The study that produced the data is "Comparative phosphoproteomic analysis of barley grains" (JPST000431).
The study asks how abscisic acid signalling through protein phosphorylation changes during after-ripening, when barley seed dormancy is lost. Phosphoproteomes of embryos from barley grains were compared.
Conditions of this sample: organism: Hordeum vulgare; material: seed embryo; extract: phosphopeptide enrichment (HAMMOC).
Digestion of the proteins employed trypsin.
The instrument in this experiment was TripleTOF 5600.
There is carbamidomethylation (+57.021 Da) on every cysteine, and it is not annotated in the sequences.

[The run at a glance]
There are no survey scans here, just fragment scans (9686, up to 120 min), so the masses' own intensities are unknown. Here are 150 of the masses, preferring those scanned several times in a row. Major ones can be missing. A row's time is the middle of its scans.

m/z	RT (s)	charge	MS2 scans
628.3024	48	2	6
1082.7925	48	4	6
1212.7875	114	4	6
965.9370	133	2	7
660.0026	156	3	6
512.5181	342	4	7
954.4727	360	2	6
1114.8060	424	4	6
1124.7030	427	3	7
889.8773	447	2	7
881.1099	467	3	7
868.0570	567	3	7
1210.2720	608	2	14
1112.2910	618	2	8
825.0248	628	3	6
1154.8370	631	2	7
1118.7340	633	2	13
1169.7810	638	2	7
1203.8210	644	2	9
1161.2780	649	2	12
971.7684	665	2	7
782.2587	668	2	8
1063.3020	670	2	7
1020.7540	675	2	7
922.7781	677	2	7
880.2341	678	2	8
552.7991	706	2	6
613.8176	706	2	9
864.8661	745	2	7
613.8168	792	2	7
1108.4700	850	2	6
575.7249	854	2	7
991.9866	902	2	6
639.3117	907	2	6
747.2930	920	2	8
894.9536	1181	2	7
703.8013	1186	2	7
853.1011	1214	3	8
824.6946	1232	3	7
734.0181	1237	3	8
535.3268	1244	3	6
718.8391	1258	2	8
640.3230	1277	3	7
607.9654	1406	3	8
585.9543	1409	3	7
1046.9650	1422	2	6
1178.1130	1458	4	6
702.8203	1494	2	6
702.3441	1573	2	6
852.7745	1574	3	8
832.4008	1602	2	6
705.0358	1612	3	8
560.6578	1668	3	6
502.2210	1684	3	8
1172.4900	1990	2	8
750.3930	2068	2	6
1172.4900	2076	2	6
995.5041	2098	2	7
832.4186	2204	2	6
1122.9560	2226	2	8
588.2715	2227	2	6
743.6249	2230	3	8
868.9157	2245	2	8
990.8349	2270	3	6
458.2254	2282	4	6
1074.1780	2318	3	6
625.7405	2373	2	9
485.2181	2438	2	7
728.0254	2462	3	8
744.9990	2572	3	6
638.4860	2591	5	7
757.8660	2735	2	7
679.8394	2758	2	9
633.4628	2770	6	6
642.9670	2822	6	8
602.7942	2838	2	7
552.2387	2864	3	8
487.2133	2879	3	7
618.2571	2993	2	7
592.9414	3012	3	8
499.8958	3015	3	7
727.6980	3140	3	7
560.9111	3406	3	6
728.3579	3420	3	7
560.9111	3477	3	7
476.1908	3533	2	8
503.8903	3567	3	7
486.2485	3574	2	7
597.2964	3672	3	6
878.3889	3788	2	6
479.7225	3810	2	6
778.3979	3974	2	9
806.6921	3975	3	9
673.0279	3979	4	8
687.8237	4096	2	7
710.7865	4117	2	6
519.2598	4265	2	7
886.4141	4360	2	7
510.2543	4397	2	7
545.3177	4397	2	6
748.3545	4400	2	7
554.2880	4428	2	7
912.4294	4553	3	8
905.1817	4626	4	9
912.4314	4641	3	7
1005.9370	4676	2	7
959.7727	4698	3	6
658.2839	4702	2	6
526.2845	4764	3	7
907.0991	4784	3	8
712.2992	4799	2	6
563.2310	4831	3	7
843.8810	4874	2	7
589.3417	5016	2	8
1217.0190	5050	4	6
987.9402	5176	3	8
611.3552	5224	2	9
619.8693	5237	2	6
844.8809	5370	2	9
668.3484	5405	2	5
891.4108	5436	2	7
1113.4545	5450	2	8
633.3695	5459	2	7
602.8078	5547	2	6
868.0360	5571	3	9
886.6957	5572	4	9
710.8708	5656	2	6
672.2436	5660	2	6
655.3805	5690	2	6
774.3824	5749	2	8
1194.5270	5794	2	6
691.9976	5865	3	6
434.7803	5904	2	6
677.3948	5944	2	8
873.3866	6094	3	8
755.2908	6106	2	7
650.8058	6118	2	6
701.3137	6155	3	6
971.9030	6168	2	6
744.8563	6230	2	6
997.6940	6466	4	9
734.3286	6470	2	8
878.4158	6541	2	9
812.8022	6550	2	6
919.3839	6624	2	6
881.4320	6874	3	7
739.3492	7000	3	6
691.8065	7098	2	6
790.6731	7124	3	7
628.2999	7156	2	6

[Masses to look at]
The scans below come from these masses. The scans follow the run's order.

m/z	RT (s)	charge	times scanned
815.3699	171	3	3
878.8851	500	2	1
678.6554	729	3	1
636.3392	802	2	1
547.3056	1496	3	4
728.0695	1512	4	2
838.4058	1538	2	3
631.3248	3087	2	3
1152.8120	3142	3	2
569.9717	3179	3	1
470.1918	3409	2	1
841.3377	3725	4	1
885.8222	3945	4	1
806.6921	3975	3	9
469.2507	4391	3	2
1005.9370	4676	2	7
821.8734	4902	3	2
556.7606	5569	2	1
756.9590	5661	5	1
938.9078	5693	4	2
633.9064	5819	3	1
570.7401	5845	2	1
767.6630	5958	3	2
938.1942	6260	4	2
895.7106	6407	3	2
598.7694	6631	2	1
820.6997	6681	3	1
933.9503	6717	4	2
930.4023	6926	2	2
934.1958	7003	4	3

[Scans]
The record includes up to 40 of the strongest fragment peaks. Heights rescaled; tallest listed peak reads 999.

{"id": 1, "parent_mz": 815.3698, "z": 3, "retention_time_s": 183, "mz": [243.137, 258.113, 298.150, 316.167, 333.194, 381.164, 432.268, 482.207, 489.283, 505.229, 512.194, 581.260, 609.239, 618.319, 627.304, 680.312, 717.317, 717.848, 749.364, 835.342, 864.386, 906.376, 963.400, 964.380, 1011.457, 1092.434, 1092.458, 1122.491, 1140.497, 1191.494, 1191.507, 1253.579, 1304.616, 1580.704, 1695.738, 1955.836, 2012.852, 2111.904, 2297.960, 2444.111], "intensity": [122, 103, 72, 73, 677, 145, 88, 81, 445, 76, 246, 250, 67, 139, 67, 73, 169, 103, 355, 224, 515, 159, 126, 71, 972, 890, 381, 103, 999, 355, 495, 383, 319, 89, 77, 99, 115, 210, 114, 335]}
Assignment: DGAHMPPEAGEVLEFDMEGVWK
Confidence in the match: 0.99
Peak assignments:
m/z 333.19: y2
m/z 432.27: y3
m/z 489.28: y4
m/z 618.32: y5
m/z 749.36: y6
m/z 864.39: y7
m/z 1011.46: y8
m/z 1140.50: y9
m/z 1253.58: y10
m/z 627.30: y10²⁺
m/z 512.19: b5
m/z 609.24: b6
m/z 835.34: b8
m/z 906.38: b9
m/z 963.40: b10
m/z 482.21: b10²⁺
m/z 1092.43: b11
m/z 1191.51: b12
m/z 1304.62: b13
m/z 717.32: b14²⁺
m/z 1580.70: b15
m/z 1695.74: b16
m/z 1955.84: b18
m/z 2012.85: b19
m/z 2111.90: b20
m/z 2297.96: b21
m/z 316.17: y2-NH3
m/z 1122.49: y9-H2O
m/z 505.23: internal LEFD
m/z 581.26: internal PPEAGE

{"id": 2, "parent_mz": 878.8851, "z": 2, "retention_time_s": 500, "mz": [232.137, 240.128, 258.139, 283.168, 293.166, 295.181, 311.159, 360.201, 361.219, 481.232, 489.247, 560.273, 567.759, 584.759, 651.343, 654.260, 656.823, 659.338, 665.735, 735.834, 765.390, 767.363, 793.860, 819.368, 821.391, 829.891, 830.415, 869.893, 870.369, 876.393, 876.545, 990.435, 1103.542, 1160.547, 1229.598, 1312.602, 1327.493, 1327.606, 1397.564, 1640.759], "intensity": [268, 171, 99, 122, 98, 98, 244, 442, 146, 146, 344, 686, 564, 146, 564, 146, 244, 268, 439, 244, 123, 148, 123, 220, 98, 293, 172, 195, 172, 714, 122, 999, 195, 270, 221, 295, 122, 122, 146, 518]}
Assignment: GISAT[Phospho]SGINGCVAEGAGR
Confidence in the match: 0.50
Lower-ranked matches: GISATS[Phospho]GINGCVAEGAGR (0.45)
Peak assignments, assuming the first:
m/z 232.14: y2
m/z 360.20: y4
m/z 489.25: y5
m/z 560.27: y6
m/z 659.34: y7
m/z 819.37: y8
m/z 876.39: y9
m/z 990.44: y10
m/z 1103.54: y11
m/z 1160.55: y12
m/z 258.14: b3
m/z 654.26: b7
m/z 1397.56: b14
m/z 240.13: b3-H2O
m/z 829.89: prec-H3PO4²⁺
m/z 869.89: prec-H2O²⁺
m/z 870.37: prec-NH3²⁺

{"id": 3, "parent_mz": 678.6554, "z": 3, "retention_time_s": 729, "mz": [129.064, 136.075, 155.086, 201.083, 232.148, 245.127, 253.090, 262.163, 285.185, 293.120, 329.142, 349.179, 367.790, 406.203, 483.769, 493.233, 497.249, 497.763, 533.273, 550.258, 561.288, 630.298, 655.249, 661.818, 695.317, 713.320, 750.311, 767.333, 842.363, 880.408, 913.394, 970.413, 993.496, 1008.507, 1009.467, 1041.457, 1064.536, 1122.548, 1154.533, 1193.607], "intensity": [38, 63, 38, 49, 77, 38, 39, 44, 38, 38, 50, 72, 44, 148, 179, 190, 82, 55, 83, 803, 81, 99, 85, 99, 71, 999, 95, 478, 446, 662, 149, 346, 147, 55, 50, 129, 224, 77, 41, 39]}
Assignment: NEGHDTIILAGAEYGSGSSR
Confidence in the match: 0.99
Peak assignments:
m/z 349.18: y3
m/z 406.20: y4
m/z 493.23: y5
m/z 550.26: y6
m/z 713.32: y7
m/z 842.36: y8
m/z 913.39: y9
m/z 970.41: y10
m/z 1041.46: y11
m/z 1154.53: y12
m/z 767.33: b7
m/z 880.41: b8
m/z 993.50: b9
m/z 497.25: b9²⁺
m/z 1064.54: b10
m/z 561.29: b11²⁺
m/z 245.13: y2-NH3
m/z 695.32: y7-H2O
m/z 750.31: b7-NH3
m/z 129.06: internal AG
m/z 253.09: internal HD
m/z 329.14: internal AGAE
m/z 136.08: Y immonium

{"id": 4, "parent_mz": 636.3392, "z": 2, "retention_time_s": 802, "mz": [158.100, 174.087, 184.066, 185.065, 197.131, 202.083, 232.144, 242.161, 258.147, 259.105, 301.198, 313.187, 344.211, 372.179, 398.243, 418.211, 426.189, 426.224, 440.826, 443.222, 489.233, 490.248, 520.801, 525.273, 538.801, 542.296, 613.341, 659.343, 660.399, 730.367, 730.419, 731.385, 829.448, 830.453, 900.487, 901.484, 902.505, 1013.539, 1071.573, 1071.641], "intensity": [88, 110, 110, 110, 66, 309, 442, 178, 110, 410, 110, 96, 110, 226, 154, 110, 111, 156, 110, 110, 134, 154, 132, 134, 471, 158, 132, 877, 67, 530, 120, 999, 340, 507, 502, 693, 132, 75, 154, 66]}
Assignment: NSGLAVAGLAADGR
Confidence in the match: 0.99
Peak assignments:
m/z 232.14: y2
m/z 418.21: y4
m/z 489.23: y5
m/z 659.34: y7
m/z 829.45: y9
m/z 900.49: y10
m/z 202.08: b2
m/z 259.11: b3
m/z 443.22: b5
m/z 542.30: b6
m/z 613.34: b7
m/z 525.27: b6-NH3
m/z 174.09: a2
m/z 258.15: internal SGL
m/z 313.19: internal AGLA

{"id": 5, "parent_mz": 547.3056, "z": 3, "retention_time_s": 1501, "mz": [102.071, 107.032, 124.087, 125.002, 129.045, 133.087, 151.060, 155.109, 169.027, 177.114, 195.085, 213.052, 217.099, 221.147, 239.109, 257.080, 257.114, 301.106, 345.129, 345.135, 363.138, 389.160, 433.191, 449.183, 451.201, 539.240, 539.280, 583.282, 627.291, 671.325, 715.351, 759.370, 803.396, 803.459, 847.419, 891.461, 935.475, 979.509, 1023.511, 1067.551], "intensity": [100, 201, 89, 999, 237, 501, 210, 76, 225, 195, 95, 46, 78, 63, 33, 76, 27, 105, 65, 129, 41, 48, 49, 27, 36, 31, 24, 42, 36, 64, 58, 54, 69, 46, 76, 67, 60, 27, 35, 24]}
Assignment: no confident match

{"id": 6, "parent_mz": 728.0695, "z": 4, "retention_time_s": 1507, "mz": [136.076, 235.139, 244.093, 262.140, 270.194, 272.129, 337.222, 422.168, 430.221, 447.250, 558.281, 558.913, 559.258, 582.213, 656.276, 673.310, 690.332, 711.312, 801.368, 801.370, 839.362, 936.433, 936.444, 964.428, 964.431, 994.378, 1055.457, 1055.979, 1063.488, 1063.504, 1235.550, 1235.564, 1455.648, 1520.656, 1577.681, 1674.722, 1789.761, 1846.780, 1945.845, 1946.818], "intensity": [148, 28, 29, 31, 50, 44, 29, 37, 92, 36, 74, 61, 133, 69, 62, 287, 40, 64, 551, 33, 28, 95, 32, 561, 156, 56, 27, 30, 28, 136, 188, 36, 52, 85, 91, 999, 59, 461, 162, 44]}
Assignment: RICQDQYVGDPGPICRPWECCDK
Confidence in the match: 0.99
Peak assignments:
m/z 262.14: y2
m/z 422.17: y3
m/z 994.38: y7
m/z 1520.66: y11
m/z 1577.68: y12
m/z 1674.72: y13
m/z 558.91: y13³⁺
m/z 1789.76: y14
m/z 1846.78: y15
m/z 1945.85: y16
m/z 270.19: b2
m/z 430.22: b3
m/z 558.28: b4
m/z 673.31: b5
m/z 801.37: b6
m/z 964.43: b7
m/z 1063.50: b8
m/z 1235.55: b10
m/z 964.43: y16-H2O²⁺
m/z 656.28: b5-NH3
m/z 936.43: a7
m/z 244.09: internal QD
m/z 136.08: Y immonium

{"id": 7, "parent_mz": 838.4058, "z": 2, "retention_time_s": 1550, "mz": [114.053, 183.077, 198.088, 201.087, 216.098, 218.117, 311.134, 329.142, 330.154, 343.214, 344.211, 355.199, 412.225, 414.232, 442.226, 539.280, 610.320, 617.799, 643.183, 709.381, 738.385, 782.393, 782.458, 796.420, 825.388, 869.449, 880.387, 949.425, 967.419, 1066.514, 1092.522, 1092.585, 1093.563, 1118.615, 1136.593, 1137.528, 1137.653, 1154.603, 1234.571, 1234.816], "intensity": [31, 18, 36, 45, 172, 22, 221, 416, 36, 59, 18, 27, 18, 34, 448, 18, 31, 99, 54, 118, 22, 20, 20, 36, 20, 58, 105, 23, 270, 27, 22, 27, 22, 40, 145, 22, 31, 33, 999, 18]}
Assignment: [Acetyl]-ASQIPAVSPATTS[Phospho]PAR
Confidence in the match: 0.95
Peak assignments:
m/z 343.21: y3
m/z 880.39: y8
m/z 967.42: y9
m/z 1066.51: y10
m/z 1137.53: y11
m/z 1234.57: y12
m/z 617.80: y12²⁺
m/z 114.05: b1
m/z 201.09: b2
m/z 329.14: b3
m/z 442.23: b4
m/z 539.28: b5
m/z 610.32: b6
m/z 709.38: b7
m/z 796.42: b8
m/z 412.23: y4-H3PO4
m/z 869.45: y9-H3PO4
m/z 949.43: y9-H2O
m/z 1136.59: y12-H3PO4
m/z 183.08: b2-H2O
m/z 311.13: b3-H2O
m/z 414.23: a4
m/z 198.09: internal SQ-H2O
m/z 216.10: internal SQ
m/z 355.20: internal PAVS

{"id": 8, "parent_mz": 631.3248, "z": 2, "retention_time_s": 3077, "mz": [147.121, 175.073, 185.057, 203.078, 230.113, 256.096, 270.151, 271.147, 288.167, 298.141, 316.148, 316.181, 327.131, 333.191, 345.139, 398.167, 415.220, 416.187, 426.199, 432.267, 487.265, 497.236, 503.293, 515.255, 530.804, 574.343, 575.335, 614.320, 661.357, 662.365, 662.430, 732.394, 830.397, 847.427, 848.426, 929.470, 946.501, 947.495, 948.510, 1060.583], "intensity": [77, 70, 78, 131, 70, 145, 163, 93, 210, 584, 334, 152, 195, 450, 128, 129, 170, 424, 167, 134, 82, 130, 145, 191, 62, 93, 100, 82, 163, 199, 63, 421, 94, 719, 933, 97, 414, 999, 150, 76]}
Assignment: DSIVDASAAVWK
Confidence in the match: 0.99
Peak assignments:
m/z 333.19: y2
m/z 432.27: y3
m/z 503.29: y4
m/z 574.34: y5
m/z 661.36: y6
m/z 732.39: y7
m/z 847.43: y8
m/z 946.50: y9
m/z 316.15: b3
m/z 415.22: b4
m/z 830.40: b9
m/z 929.47: b10
m/z 185.06: b2-H2O
m/z 298.14: b3-H2O
m/z 175.07: a2
m/z 230.11: internal ASA
m/z 345.14: internal DASA

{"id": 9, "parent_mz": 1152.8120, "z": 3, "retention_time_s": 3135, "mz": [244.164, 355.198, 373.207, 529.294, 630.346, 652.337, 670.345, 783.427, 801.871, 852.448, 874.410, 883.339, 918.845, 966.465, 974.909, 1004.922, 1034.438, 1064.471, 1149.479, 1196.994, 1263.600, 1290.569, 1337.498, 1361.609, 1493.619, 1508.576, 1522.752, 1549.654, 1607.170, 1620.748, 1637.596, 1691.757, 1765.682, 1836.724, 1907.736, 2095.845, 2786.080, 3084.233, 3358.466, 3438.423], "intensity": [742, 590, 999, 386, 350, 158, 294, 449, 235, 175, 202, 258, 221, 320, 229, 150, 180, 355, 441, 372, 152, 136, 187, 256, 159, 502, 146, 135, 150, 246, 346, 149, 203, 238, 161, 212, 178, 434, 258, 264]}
Assignment: APDLSSVIS[Phospho]NPEASTAAQEDDEDCDETGVEPK
Confidence in the match: 0.95
Peak assignments:
m/z 244.16: y2
m/z 373.21: y3
m/z 529.29: y5
m/z 630.35: y6
m/z 874.41: y8
m/z 1034.44: y9
m/z 1149.48: y10
m/z 1508.58: y13
m/z 1637.60: y14
m/z 1765.68: y15
m/z 883.34: y15²⁺
m/z 1836.72: y16
m/z 918.85: y16²⁺
m/z 1907.74: y17
m/z 2095.85: y19
m/z 1196.99: y22²⁺
m/z 1337.50: y24²⁺
m/z 670.35: b7
m/z 783.43: b8
m/z 1064.47: b10
m/z 1290.57: b12
m/z 1361.61: b13
m/z 1549.65: b15
m/z 1620.75: b16
m/z 1691.76: b17
m/z 3084.23: b29
m/z 355.20: y3-H2O
m/z 652.34: b7-H2O
m/z 852.45: b9-H3PO4
m/z 1263.60: b13-H3PO4
m/z 1522.75: b16-H3PO4

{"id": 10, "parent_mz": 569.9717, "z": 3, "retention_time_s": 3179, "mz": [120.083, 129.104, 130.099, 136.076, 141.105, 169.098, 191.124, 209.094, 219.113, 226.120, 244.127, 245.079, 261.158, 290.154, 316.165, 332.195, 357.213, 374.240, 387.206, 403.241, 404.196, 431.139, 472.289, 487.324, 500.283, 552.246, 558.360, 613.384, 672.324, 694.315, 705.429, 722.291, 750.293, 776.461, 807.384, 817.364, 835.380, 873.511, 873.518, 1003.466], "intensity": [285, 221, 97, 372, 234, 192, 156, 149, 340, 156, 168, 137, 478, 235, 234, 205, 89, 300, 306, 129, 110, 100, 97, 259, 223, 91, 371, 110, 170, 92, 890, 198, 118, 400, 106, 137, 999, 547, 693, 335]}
Assignment: IKDEEGYPAFALINK
Confidence in the match: 0.99
Peak assignments:
m/z 261.16: y2
m/z 374.24: y3
m/z 487.32: y4
m/z 558.36: y5
m/z 705.43: y6
m/z 776.46: y7
m/z 873.52: y8
m/z 357.21: b3
m/z 672.32: b6
m/z 835.38: b7
m/z 1003.47: b9
m/z 129.10: y1-H2O
m/z 244.13: y2-NH3
m/z 817.36: b7-H2O
m/z 807.38: a7
m/z 169.10: internal PA
m/z 219.11: internal AF
m/z 245.08: internal DE
m/z 316.17: internal PAF
m/z 332.20: internal FAL
m/z 431.14: internal DEEG
m/z 500.28: internal PAFAL
m/z 120.08: F immonium
m/z 136.08: Y immonium

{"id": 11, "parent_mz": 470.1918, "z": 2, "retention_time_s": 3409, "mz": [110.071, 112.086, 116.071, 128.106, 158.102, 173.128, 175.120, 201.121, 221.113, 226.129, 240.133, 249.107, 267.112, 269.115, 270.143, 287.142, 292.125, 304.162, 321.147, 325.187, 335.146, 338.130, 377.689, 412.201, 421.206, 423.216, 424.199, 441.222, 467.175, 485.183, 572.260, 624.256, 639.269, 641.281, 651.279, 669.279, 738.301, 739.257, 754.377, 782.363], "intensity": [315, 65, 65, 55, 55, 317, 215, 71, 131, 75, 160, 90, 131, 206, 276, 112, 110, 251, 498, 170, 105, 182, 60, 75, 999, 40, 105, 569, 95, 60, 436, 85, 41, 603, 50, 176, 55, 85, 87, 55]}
Assignment: SLS[Phospho]MHER
Confidence in the match: 0.99
Peak assignments:
m/z 175.12: y1
m/z 304.16: y2
m/z 441.22: y3
m/z 572.26: y4
m/z 739.26: y5
m/z 201.12: b2
m/z 423.22: y3-H2O
m/z 424.20: y3-NH3
m/z 641.28: y5-H3PO4
m/z 321.15: y5-H3PO4²⁺
m/z 754.38: y6-H3PO4
m/z 377.69: y6-H3PO4²⁺
m/z 270.14: b3-H3PO4
m/z 173.13: a2
m/z 421.21: prec-H3PO4²⁺
m/z 110.07: H immonium
m/z 112.09: R-NH3 immonium

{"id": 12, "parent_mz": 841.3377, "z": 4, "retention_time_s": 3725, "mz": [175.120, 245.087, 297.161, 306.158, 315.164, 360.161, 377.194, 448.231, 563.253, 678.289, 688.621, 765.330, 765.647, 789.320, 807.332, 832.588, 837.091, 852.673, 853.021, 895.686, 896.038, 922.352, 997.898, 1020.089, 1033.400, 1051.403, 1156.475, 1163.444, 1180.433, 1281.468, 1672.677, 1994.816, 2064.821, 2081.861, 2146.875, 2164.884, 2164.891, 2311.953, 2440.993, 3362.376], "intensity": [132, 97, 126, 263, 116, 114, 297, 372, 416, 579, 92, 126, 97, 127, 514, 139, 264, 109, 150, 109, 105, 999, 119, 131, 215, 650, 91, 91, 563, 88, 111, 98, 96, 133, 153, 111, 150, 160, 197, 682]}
Assignment: NSIAGHGHDHDHGQDTGGSNSTEEDEDDAAMR
Confidence in the match: 0.90
Peak assignments:
m/z 175.12: y1
m/z 306.16: y2
m/z 377.19: y3
m/z 448.23: y4
m/z 563.25: y5
m/z 678.29: y6
m/z 807.33: y7
m/z 922.35: y8
m/z 1051.40: y9
m/z 1180.43: y10
m/z 1281.47: y11
m/z 315.16: b3
m/z 1994.82: b20
m/z 997.90: b20²⁺
m/z 2081.86: b21
m/z 2311.95: b23
m/z 1156.48: b23²⁺
m/z 2440.99: b24
m/z 852.67: b25³⁺
m/z 895.69: b26³⁺
m/z 789.32: y7-H2O
m/z 1033.40: y9-H2O
m/z 297.16: b3-H2O
m/z 2064.82: b21-NH3
m/z 2164.88: b22-H2O
m/z 837.09: prec-NH3⁴⁺

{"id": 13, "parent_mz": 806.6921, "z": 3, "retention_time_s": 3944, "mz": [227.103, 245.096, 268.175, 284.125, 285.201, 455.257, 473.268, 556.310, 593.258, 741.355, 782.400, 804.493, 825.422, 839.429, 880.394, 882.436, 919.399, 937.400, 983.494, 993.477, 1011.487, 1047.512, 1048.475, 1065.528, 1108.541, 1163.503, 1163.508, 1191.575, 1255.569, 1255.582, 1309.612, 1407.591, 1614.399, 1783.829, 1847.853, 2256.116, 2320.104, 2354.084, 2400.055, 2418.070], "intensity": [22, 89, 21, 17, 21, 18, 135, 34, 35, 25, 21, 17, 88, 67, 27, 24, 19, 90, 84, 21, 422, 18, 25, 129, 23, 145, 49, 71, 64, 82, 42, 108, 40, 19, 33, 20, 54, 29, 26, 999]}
Assignment: KRPAQEDGEPM[Oxidation]PEGPET[Phospho]PTQK
Confidence in the match: 0.98
Peak assignments:
m/z 473.27: y4
m/z 880.39: y7
m/z 937.40: y8
m/z 1163.50: y10
m/z 1407.59: y12
m/z 285.20: b2
m/z 825.42: b7
m/z 882.44: b8
m/z 1011.49: b9
m/z 1108.54: b10
m/z 1255.57: b11
m/z 455.26: y4-H2O
m/z 556.31: y5-H3PO4
m/z 782.40: y7-H3PO4
m/z 839.43: y8-H3PO4
m/z 919.40: y8-H2O
m/z 1065.53: y10-H3PO4
m/z 1309.61: y12-H3PO4
m/z 268.18: b2-NH3
m/z 993.48: b9-H2O
m/z 1191.58: b11-CH4SO
m/z 1847.85: b17-H3PO4
m/z 983.49: a9
m/z 2418.07: prec
m/z 227.10: internal EP
m/z 245.10: internal PM[Oxidation]
m/z 284.13: internal GEP

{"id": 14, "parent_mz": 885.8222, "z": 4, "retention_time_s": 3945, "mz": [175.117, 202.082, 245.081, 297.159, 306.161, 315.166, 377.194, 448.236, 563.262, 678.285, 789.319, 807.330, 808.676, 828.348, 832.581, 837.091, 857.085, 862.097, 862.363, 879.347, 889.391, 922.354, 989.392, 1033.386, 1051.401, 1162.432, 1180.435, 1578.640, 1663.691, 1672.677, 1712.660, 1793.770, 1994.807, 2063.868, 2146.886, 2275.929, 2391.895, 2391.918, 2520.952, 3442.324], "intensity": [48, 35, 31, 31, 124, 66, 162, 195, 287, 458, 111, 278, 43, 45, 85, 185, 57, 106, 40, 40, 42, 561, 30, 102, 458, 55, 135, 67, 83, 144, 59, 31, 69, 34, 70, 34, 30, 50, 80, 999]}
Assignment: NSIAGHGHDH[Oxidation]DHGQDTGGSNS[Phospho]T[Phospho]EEDEDDAAMR via the M+2 peak
Confidence in the match: 0.40
Lower-ranked matches: NSIAGHGHDHDH[Oxidation]GQDTGGSNS[Phospho]T[Phospho]EEDEDDAAMR via the M+2 peak (0.40)
Peak assignments, assuming the first:
m/z 175.12: y1
m/z 306.16: y2
m/z 377.19: y3
m/z 448.24: y4
m/z 563.26: y5
m/z 678.29: y6
m/z 807.33: y7
m/z 922.35: y8
m/z 1051.40: y9
m/z 1180.44: y10
m/z 202.08: b2
m/z 315.17: b3
m/z 889.39: b9
m/z 789.32: y7-H2O
m/z 1033.39: y9-H2O
m/z 1162.43: y10-H2O
m/z 297.16: b3-H2O

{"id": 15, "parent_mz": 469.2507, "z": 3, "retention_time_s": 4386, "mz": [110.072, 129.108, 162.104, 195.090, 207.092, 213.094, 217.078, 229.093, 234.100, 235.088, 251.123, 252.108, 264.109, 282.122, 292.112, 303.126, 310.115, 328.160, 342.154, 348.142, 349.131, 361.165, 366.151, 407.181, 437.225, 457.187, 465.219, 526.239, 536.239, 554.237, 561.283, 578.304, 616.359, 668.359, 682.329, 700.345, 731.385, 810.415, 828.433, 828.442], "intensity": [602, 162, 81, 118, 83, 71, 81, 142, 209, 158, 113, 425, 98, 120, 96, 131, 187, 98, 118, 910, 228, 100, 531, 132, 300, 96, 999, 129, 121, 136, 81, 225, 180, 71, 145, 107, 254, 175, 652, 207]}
Assignment: HNNVIPN[Deamidated]GHFKK
Confidence in the match: 0.95
Peak assignments:
m/z 616.36: y5
m/z 731.39: y6
m/z 828.43: y7
m/z 252.11: b2
m/z 366.15: b3
m/z 465.22: b4
m/z 578.30: b5
m/z 234.10: b2-H2O
m/z 348.14: b3-H2O
m/z 561.28: b5-NH3
m/z 437.23: a4
m/z 229.09: internal NN
m/z 310.12: internal N[Deamidated]GH
m/z 328.16: internal NNV
m/z 342.15: internal GHF
m/z 554.24: internal PN[Deamidated]GHF
m/z 682.33: internal PN[Deamidated]GHFK
m/z 110.07: H immonium

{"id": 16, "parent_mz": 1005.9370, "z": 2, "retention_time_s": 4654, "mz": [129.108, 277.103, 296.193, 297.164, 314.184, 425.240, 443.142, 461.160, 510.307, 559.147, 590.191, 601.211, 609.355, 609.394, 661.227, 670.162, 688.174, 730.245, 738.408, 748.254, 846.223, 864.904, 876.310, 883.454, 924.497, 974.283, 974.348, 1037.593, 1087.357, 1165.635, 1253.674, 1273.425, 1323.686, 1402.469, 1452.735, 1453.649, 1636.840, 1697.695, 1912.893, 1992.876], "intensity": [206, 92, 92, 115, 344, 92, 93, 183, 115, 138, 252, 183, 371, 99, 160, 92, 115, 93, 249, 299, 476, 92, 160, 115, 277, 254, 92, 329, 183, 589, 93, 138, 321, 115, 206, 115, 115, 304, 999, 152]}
Assignment: NAKPVVEWLQSAES[Phospho]DEE
Confidence in the match: 0.98
Peak assignments:
m/z 277.10: y2
m/z 688.17: y5
m/z 974.28: y8
m/z 1697.70: y14
m/z 314.18: b3
m/z 510.31: b5
m/z 738.41: b7
m/z 924.50: b8
m/z 1037.59: b9
m/z 1165.64: b10
m/z 1323.69: b12
m/z 1452.74: b13
m/z 461.16: y4-H3PO4
m/z 590.19: y5-H3PO4
m/z 670.16: y5-H2O
m/z 661.23: y6-H3PO4
m/z 748.25: y7-H3PO4
m/z 876.31: y8-H3PO4
m/z 425.24: internal PVVE

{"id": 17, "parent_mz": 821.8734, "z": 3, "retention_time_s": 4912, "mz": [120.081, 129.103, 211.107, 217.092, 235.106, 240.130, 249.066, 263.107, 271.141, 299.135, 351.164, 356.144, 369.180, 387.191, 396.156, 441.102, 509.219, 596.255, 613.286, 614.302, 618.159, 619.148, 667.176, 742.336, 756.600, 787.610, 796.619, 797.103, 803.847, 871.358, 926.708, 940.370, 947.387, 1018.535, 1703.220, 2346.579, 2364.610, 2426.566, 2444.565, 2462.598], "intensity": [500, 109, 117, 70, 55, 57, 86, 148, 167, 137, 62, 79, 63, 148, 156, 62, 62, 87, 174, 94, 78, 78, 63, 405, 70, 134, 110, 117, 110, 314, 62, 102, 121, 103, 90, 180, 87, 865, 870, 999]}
Assignment: unknown

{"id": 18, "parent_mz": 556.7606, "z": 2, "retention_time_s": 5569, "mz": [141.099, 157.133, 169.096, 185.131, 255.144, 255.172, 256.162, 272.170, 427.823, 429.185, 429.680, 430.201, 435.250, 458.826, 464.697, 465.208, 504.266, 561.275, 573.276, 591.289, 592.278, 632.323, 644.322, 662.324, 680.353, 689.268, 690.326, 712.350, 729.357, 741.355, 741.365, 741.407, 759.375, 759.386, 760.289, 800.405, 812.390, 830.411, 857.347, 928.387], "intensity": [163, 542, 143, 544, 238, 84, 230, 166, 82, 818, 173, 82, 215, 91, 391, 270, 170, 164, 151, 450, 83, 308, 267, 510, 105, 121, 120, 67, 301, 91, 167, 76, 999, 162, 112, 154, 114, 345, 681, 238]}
Assignment: AIAPAS[Phospho]SYPR
Confidence in the match: 0.55
Lower-ranked matches: AIAPASS[Phospho]YPR (0.45)
Peak assignments, assuming the first:
m/z 272.17: y2
m/z 689.27: y5
m/z 760.29: y6
m/z 857.35: y7
m/z 429.19: y7²⁺
m/z 928.39: y8
m/z 464.70: y8²⁺
m/z 185.13: b2
m/z 256.16: b3
m/z 255.14: y2-NH3
m/z 504.27: y4-H2O
m/z 591.29: y5-H3PO4
m/z 662.32: y6-H3PO4
m/z 759.38: y7-H3PO4
m/z 830.41: y8-H3PO4
m/z 157.13: a2
m/z 169.10: internal AP

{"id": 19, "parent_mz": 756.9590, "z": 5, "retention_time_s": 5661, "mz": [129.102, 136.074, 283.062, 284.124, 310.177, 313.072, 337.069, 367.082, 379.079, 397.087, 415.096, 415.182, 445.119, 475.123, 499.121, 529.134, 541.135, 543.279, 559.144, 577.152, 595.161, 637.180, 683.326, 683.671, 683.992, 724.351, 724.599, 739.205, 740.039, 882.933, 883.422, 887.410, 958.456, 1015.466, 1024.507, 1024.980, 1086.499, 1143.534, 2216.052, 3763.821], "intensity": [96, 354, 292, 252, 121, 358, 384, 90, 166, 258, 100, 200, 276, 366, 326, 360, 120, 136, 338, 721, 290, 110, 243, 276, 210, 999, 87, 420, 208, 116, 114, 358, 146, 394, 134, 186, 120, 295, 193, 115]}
Assignment: HGTAHTGPHGHHRPAAAAPADPAYTGTGAGAYPTTDKY
Confidence in the match: 0.90
Peak assignments:
m/z 310.18: y2
m/z 724.35: y6
m/z 887.41: y7
m/z 958.46: y8
m/z 1015.47: y9
m/z 1086.50: y10
m/z 1143.53: y11
m/z 882.93: b18²⁺
m/z 1024.51: b21²⁺
m/z 683.33: b21³⁺
m/z 2216.05: b23
m/z 284.12: internal PAD
m/z 415.18: internal PTTD
m/z 543.28: internal PTTDK
m/z 136.07: Y immonium

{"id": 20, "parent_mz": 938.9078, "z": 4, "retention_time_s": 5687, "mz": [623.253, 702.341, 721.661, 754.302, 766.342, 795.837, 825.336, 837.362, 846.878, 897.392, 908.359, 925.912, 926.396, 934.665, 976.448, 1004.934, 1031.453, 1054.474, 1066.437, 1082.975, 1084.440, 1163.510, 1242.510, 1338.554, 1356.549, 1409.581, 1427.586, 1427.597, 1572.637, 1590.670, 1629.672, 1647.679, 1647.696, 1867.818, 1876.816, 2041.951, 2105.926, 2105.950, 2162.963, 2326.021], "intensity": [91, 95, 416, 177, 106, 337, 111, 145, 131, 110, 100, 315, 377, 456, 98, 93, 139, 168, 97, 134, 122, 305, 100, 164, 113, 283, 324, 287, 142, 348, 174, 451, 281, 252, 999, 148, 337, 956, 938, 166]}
Assignment: DNQQHMATGTGTGGAYGPGTGTGGAYGQQGHAGM[Oxidation]AGTGEK
Confidence in the match: 0.90
Peak assignments:
m/z 766.34: y8
m/z 837.36: y9
m/z 1031.45: y11
m/z 846.88: y18²⁺
m/z 897.39: y19²⁺
m/z 925.91: y20²⁺
m/z 976.45: y21²⁺
m/z 1004.93: y22²⁺
m/z 2105.93: y23
m/z 2162.96: y24
m/z 721.66: y24³⁺
m/z 2326.02: y25
m/z 1163.51: y25²⁺
m/z 623.25: b5
m/z 754.30: b6
m/z 825.34: b7
m/z 926.40: b8
m/z 1084.44: b10
m/z 1242.51: b12
m/z 1356.55: b14
m/z 1427.60: b15
m/z 1590.67: b16
m/z 795.84: b16²⁺
m/z 1647.68: b17
m/z 702.34: y8-CH4SO
m/z 908.36: b8-H2O
m/z 1066.44: b10-H2O
m/z 1338.55: b14-H2O
m/z 1409.58: b15-H2O
m/z 1572.64: b16-H2O
m/z 1629.67: b17-H2O
m/z 934.67: prec-NH3⁴⁺
m/z 1876.82: prec²⁺

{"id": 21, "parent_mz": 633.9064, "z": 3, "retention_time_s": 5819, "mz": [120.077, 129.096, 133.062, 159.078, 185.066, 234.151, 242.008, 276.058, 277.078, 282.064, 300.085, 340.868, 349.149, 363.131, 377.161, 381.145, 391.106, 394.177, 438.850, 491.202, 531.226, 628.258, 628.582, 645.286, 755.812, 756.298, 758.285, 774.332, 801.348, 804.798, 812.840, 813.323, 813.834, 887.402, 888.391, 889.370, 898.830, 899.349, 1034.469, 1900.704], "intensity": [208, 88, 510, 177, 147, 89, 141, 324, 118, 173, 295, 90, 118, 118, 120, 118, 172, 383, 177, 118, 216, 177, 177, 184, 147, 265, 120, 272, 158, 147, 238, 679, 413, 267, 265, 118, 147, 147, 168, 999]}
Assignment: DCDNCNSFLENHCSK
Confidence in the match: 0.99
Peak assignments:
m/z 394.18: y3
m/z 531.23: y4
m/z 645.29: y5
m/z 774.33: y6
m/z 887.40: y7
m/z 1034.47: y8
m/z 812.84: y13²⁺
m/z 628.26: y5-NH3
m/z 756.30: y6-H2O

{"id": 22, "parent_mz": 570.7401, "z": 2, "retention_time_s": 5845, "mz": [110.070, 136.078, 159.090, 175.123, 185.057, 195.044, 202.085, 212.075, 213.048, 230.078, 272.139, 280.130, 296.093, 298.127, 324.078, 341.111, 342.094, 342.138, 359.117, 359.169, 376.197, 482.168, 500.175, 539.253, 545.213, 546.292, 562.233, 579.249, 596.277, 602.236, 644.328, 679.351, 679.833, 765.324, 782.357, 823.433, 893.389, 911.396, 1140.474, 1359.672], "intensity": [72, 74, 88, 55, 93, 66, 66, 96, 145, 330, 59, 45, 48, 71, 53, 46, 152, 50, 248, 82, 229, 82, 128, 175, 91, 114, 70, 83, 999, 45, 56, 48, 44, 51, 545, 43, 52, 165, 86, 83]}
Assignment: DNEWGYSNR
Confidence in the match: 0.99
Peak assignments:
m/z 376.20: y3
m/z 539.25: y4
m/z 596.28: y5
m/z 782.36: y6
m/z 911.40: y7
m/z 230.08: b2
m/z 359.12: b3
m/z 272.14: y2-NH3
m/z 359.17: y3-NH3
m/z 579.25: y5-NH3
m/z 765.32: y6-NH3
m/z 893.39: y7-H2O
m/z 213.05: b2-NH3
m/z 341.11: b3-H2O
m/z 342.09: b3-NH3
m/z 202.09: a2
m/z 562.23: prec-NH3²⁺
m/z 1140.47: prec
m/z 136.08: Y immonium
m/z 159.09: W immonium

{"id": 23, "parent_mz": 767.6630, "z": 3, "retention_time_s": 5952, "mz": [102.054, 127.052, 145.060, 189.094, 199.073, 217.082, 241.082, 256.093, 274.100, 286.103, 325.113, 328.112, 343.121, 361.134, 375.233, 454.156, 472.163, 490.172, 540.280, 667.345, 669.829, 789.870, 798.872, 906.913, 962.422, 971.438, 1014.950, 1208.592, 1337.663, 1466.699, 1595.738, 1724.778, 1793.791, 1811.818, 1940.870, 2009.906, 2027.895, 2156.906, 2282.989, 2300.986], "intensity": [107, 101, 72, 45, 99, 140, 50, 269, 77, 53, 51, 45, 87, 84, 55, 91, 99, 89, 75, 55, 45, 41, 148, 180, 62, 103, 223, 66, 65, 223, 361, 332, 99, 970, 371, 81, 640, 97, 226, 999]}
Assignment: GSESESEEEEEQQRYETVR
Confidence in the match: 0.99
Peak assignments:
m/z 375.23: y3
m/z 667.35: y5
m/z 540.28: y8²⁺
m/z 1208.59: y9
m/z 1337.66: y10
m/z 1466.70: y11
m/z 1595.74: y12
m/z 1724.78: y13
m/z 1811.82: y14
m/z 1940.87: y15
m/z 2027.90: y16
m/z 2156.91: y17
m/z 145.06: b2
m/z 274.10: b3
m/z 361.13: b4
m/z 490.17: b5
m/z 789.87: y12-NH3²⁺
m/z 1793.79: y14-H2O
m/z 962.42: y15-NH3²⁺
m/z 2009.91: y16-H2O
m/z 127.05: b2-H2O
m/z 256.09: b3-H2O
m/z 343.12: b4-H2O
m/z 472.16: b5-H2O
m/z 2300.99: prec
m/z 199.07: internal SE-H2O
m/z 217.08: internal SE
m/z 102.05: E immonium

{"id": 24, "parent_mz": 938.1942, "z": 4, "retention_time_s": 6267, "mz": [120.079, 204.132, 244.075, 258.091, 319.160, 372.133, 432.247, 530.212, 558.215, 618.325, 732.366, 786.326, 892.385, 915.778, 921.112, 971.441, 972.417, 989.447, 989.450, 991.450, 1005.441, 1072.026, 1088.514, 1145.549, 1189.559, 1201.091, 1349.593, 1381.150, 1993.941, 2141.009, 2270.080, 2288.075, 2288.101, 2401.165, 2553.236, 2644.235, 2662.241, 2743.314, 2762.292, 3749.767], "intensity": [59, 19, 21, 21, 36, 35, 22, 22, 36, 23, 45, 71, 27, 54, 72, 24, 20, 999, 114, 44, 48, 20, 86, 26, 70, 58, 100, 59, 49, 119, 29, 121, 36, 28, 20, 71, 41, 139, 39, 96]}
Assignment: HTKPGILSM[Oxidation]ANAGPNTN[Deamidated]GSQFFICTVPCNWLDGK
Confidence in the match: 0.55
Lower-ranked matches: HTKPGILSM[Oxidation]ANAGPN[Deamidated]TNGSQFFICTVPCNWLDGK (0.10); HTKPGILSM[Oxidation]AN[Deamidated]AGPNTNGSQFFICTVPCNWLDGK (0.10); HTKPGILSM[Oxidation]ANAGPNTNGSQ[Deamidated]FFICTVPCNWLDGK (0.05)
Peak assignments, assuming the first:
m/z 204.13: y2
m/z 319.16: y3
m/z 432.25: y4
m/z 618.33: y5
m/z 732.37: y6
m/z 892.39: y7
m/z 989.45: y8
m/z 1088.51: y9
m/z 1189.56: y10
m/z 1349.59: y11
m/z 1993.94: b20
m/z 2141.01: b21
m/z 2288.08: b22
m/z 2401.17: b23
m/z 1201.09: b23²⁺
m/z 2662.24: b25
m/z 1381.15: b26²⁺
m/z 921.11: b26³⁺
m/z 971.44: y8-H2O
m/z 972.42: y8-NH3
m/z 2270.08: b22-H2O
m/z 2644.24: b25-H2O
m/z 2743.31: b26-H2O
m/z 3749.77: prec
m/z 258.09: internal PC
m/z 372.13: internal PCN
m/z 558.22: internal PCNW
m/z 786.33: internal PCNWLD
m/z 120.08: F immonium

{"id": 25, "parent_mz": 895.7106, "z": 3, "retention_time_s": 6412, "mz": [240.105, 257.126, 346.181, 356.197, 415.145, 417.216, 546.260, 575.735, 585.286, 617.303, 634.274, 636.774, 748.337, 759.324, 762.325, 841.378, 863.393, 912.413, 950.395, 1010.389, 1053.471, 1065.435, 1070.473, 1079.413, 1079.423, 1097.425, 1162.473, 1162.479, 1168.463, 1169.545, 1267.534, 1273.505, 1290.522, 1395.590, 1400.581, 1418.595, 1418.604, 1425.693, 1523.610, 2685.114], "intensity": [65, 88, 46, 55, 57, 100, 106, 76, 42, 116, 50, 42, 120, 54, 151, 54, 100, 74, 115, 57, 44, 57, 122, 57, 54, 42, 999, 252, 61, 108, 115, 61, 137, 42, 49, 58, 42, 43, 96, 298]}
Assignment: LQSS[Phospho]GSGNQASAVQQPDSDMAEANGR
Confidence in the match: 0.35
Lower-ranked matches: LQS[Phospho]SGSGNQASAVQQPDSDMAEANGR (0.35); LQSSGS[Phospho]GNQASAVQQPDSDMAEANGR (0.30)
Peak assignments, assuming the first:
m/z 346.18: y3
m/z 417.22: y4
m/z 546.26: y5
m/z 617.30: y6
m/z 748.34: y7
m/z 950.40: y9
m/z 1065.44: y10
m/z 1162.48: y11
m/z 1290.52: y12
m/z 1418.60: y13
m/z 759.32: y14²⁺
m/z 1010.39: b10
m/z 1097.43: b11
m/z 1168.46: b12
m/z 1267.53: b13
m/z 1395.59: b14
m/z 1273.51: y12-NH3
m/z 636.77: y12-H2O²⁺
m/z 1400.58: y13-H2O
m/z 841.38: b9-H3PO4
m/z 912.41: b10-H3PO4
m/z 1079.41: b11-H2O
m/z 1070.47: b12-H3PO4
m/z 1169.55: b13-H3PO4
m/z 1425.69: b15-H3PO4
m/z 2685.11: prec
m/z 415.15: internal PDSD

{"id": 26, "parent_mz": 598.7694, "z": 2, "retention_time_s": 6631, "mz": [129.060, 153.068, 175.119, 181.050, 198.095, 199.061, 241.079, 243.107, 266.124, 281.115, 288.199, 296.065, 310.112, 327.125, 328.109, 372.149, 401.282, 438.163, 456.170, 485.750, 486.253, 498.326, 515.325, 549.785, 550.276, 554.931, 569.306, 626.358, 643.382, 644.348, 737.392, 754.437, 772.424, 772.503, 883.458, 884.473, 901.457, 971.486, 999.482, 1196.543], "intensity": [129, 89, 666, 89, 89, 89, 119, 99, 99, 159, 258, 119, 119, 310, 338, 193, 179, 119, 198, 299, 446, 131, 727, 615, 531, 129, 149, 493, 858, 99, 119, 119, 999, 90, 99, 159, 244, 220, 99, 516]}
Assignment: GAS[Phospho]EEQNLIR
Confidence in the match: 0.99
Peak assignments:
m/z 175.12: y1
m/z 288.20: y2
m/z 401.28: y3
m/z 515.33: y4
m/z 643.38: y5
m/z 772.42: y6
m/z 901.46: y7
m/z 296.07: b3
m/z 626.36: y5-NH3
m/z 883.46: y7-H2O
m/z 485.75: y8-H3PO4²⁺
m/z 327.13: b4-H3PO4
m/z 456.17: b5-H3PO4
m/z 549.79: prec-H3PO4²⁺
m/z 243.11: internal QN
m/z 372.15: internal EQN

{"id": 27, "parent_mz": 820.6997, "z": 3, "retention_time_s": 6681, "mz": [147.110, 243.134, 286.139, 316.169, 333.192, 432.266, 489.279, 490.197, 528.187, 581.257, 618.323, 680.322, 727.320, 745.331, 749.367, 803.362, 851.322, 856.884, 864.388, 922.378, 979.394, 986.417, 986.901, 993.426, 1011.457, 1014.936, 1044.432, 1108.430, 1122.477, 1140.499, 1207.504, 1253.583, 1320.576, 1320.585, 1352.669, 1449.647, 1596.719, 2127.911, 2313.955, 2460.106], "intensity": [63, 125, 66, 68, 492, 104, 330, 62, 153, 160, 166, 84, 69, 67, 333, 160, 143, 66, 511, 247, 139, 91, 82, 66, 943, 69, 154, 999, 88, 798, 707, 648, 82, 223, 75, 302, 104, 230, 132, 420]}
Compared with scan 1, the neutral mass is about 15.99 Da heavier. Shared peaks include that scan's y3, y4, y5, y6, y7, y8, y9 and y10. Moved by the same mass, divided by the ion's charge: scan 1's b5 to 528.19, b8 to 851.32, b9 to 922.38, b10 to 979.39, b10²⁺ to 490.20.
Assignment: DGAHM[Oxidation]PPEAGEVLEFDMEGVWK
Confidence in the match: 0.99
Peak assignments:
m/z 147.11: y1
m/z 333.19: y2
m/z 432.27: y3
m/z 489.28: y4
m/z 618.32: y5
m/z 749.37: y6
m/z 864.39: y7
m/z 1011.46: y8
m/z 1140.50: y9
m/z 1253.58: y10
m/z 1352.67: y11
m/z 528.19: b5
m/z 851.32: b8
m/z 922.38: b9
m/z 979.39: b10
m/z 490.20: b10²⁺
m/z 1108.43: b11
m/z 1207.50: b12
m/z 1320.59: b13
m/z 1449.65: b14
m/z 1596.72: b15
m/z 986.42: b18²⁺
m/z 1014.94: b19²⁺
m/z 2127.91: b20
m/z 2313.96: b21
m/z 316.17: y2-NH3
m/z 1122.48: y9-H2O
m/z 1044.43: b11-CH4SO
m/z 243.13: internal LE
m/z 286.14: internal GEV
m/z 581.26: internal PPEAGE

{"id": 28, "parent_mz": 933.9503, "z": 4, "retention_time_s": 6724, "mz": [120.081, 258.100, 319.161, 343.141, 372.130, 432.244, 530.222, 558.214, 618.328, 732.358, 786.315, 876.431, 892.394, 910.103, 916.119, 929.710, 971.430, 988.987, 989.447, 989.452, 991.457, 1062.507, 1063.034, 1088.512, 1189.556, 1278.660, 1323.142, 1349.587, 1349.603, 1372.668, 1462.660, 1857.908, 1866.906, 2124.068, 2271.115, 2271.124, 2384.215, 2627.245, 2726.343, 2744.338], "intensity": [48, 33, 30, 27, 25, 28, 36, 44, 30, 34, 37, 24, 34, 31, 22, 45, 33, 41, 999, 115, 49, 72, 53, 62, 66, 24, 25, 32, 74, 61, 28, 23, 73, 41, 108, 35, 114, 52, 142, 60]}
Assignment: HTKPGILSMANAGPNTNGSQFFICTVPCNWLDGK
Confidence in the match: 0.90
Peak assignments:
m/z 319.16: y3
m/z 432.24: y4
m/z 618.33: y5
m/z 732.36: y6
m/z 892.39: y7
m/z 989.45: y8
m/z 1088.51: y9
m/z 1189.56: y10
m/z 1349.60: y11
m/z 1462.66: y12
m/z 1278.66: b13
m/z 988.99: b20²⁺
m/z 2124.07: b21
m/z 1062.51: b21²⁺
m/z 2271.12: b22
m/z 2384.22: b23
m/z 1323.14: b25²⁺
m/z 2744.34: b26
m/z 1372.67: b26²⁺
m/z 971.43: y8-H2O
m/z 2627.25: b25-H2O
m/z 2726.34: b26-H2O
m/z 929.71: prec-NH3⁴⁺
m/z 558.21: internal PCNW
m/z 120.08: F immonium

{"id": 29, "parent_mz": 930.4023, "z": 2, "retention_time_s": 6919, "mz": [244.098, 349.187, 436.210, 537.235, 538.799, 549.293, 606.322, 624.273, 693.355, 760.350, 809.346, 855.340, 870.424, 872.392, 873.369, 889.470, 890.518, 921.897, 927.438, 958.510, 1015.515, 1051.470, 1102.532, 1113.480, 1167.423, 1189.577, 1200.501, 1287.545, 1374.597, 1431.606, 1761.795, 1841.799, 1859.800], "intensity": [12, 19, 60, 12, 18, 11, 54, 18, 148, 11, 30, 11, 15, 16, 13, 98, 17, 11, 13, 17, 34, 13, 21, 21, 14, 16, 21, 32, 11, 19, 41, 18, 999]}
Assignment: ELGEGSSSGS[Phospho]PVSGLSSSR
Confidence in the match: 0.98
Peak assignments:
m/z 349.19: y3
m/z 436.21: y4
m/z 549.29: y5
m/z 606.32: y6
m/z 693.36: y7
m/z 889.47: y9
m/z 1113.48: y11
m/z 1287.55: y13
m/z 1374.60: y14
m/z 1431.61: y15
m/z 809.35: y17²⁺
m/z 958.51: y10-H3PO4
m/z 1015.52: y11-H3PO4
m/z 1102.53: y12-H3PO4
m/z 1189.58: y13-H3PO4
m/z 760.35: y17-H3PO4²⁺
m/z 873.37: b10-H3PO4
m/z 921.90: prec-NH3²⁺
m/z 1859.80: prec

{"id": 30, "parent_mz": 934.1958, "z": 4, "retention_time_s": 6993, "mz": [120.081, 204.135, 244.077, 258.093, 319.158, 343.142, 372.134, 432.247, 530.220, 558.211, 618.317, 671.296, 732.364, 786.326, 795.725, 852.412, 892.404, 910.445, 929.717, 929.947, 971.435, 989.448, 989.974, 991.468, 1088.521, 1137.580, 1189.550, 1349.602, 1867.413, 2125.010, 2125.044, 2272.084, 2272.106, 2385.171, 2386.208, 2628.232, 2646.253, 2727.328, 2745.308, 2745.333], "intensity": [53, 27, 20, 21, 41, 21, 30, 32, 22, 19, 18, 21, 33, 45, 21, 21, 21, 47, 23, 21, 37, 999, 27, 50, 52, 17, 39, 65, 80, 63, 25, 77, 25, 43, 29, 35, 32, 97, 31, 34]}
Assignment: HTKPGILSMANAGPNTN[Deamidated]GSQFFICTVPCNWLDGK
Confidence in the match: 0.50
Lower-ranked matches: HTKPGILSMANAGPN[Deamidated]TNGSQFFICTVPCNWLDGK (0.10); HTKPGILSMAN[Deamidated]AGPNTNGSQFFICTVPCNWLDGK (0.10); HTKPGILSMANAGPNTNGSQ[Deamidated]FFICTVPCNWLDGK (0.05)
Peak assignments, assuming the first:
m/z 204.14: y2
m/z 319.16: y3
m/z 432.25: y4
m/z 618.32: y5
m/z 732.36: y6
m/z 892.40: y7
m/z 989.45: y8
m/z 1088.52: y9
m/z 1189.55: y10
m/z 1349.60: y11
m/z 2125.01: b21
m/z 2272.08: b22
m/z 2385.17: b23
m/z 795.73: b23³⁺
m/z 2646.25: b25
m/z 2745.31: b26
m/z 971.44: y8-H2O
m/z 2628.23: b25-H2O
m/z 2727.33: b26-H2O
m/z 929.95: prec-NH3⁴⁺
m/z 258.09: internal PC
m/z 372.13: internal PCN
m/z 558.21: internal PCNW
m/z 671.30: internal PCNWL
m/z 786.33: internal PCNWLD
m/z 120.08: F immonium

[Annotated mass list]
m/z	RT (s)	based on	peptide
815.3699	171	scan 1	DGAHMPPEAGEVLEFDMEGVWK
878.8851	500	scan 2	GISAT[Phospho]SGINGCVAEGAGR (site uncertain)
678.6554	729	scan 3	NEGHDTIILAGAEYGSGSSR
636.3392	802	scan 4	NSGLAVAGLAADGR
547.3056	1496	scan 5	probably a PEG-type polymer or detergent, in a series with steps of C2H4O
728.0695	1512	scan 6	RICQDQYVGDPGPICRPWECCDK
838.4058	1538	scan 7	[Acetyl]-ASQIPAVSPATTS[Phospho]PAR
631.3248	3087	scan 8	DSIVDASAAVWK
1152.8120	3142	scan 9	APDLSSVIS[Phospho]NPEASTAAQEDDEDCDETGVEPK
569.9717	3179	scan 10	IKDEEGYPAFALINK
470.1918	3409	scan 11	SLS[Phospho]MHER
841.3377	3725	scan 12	NSIAGHGHDHDHGQDTGGSNSTEEDEDDAAMR
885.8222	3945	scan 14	NSIAGHGHDH[Oxidation]DHGQDTGGSNS[Phospho]T[Phospho]EEDEDDAAMR via the M+2 peak (site uncertain)
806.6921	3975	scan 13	KRPAQEDGEPM[Oxidation]PEGPET[Phospho]PTQK
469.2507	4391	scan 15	HNNVIPN[Deamidated]GHFKK
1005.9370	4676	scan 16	NAKPVVEWLQSAES[Phospho]DEE
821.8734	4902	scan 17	unassigned
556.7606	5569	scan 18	AIAPAS[Phospho]SYPR (site uncertain)
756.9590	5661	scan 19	HGTAHTGPHGHHRPAAAAPADPAYTGTGAGAYPTTDKY
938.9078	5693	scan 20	DNQQHMATGTGTGGAYGPGTGTGGAYGQQGHAGM[Oxidation]AGTGEK
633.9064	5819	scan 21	DCDNCNSFLENHCSK
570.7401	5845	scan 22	DNEWGYSNR
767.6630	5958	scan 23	GSESESEEEEEQQRYETVR
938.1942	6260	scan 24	HTKPGILSM[Oxidation]ANAGPNTN[Deamidated]GSQFFICTVPCNWLDGK (site uncertain)
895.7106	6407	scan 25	LQSS[Phospho]GSGNQASAVQQPDSDMAEANGR (site uncertain)
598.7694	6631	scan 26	GAS[Phospho]EEQNLIR
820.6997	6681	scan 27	DGAHM[Oxidation]PPEAGEVLEFDMEGVWK
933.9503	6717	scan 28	HTKPGILSMANAGPNTNGSQFFICTVPCNWLDGK
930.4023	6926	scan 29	ELGEGSSSGS[Phospho]PVSGLSSSR
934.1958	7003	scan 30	HTKPGILSMANAGPNTN[Deamidated]GSQFFICTVPCNWLDGK (only a guess)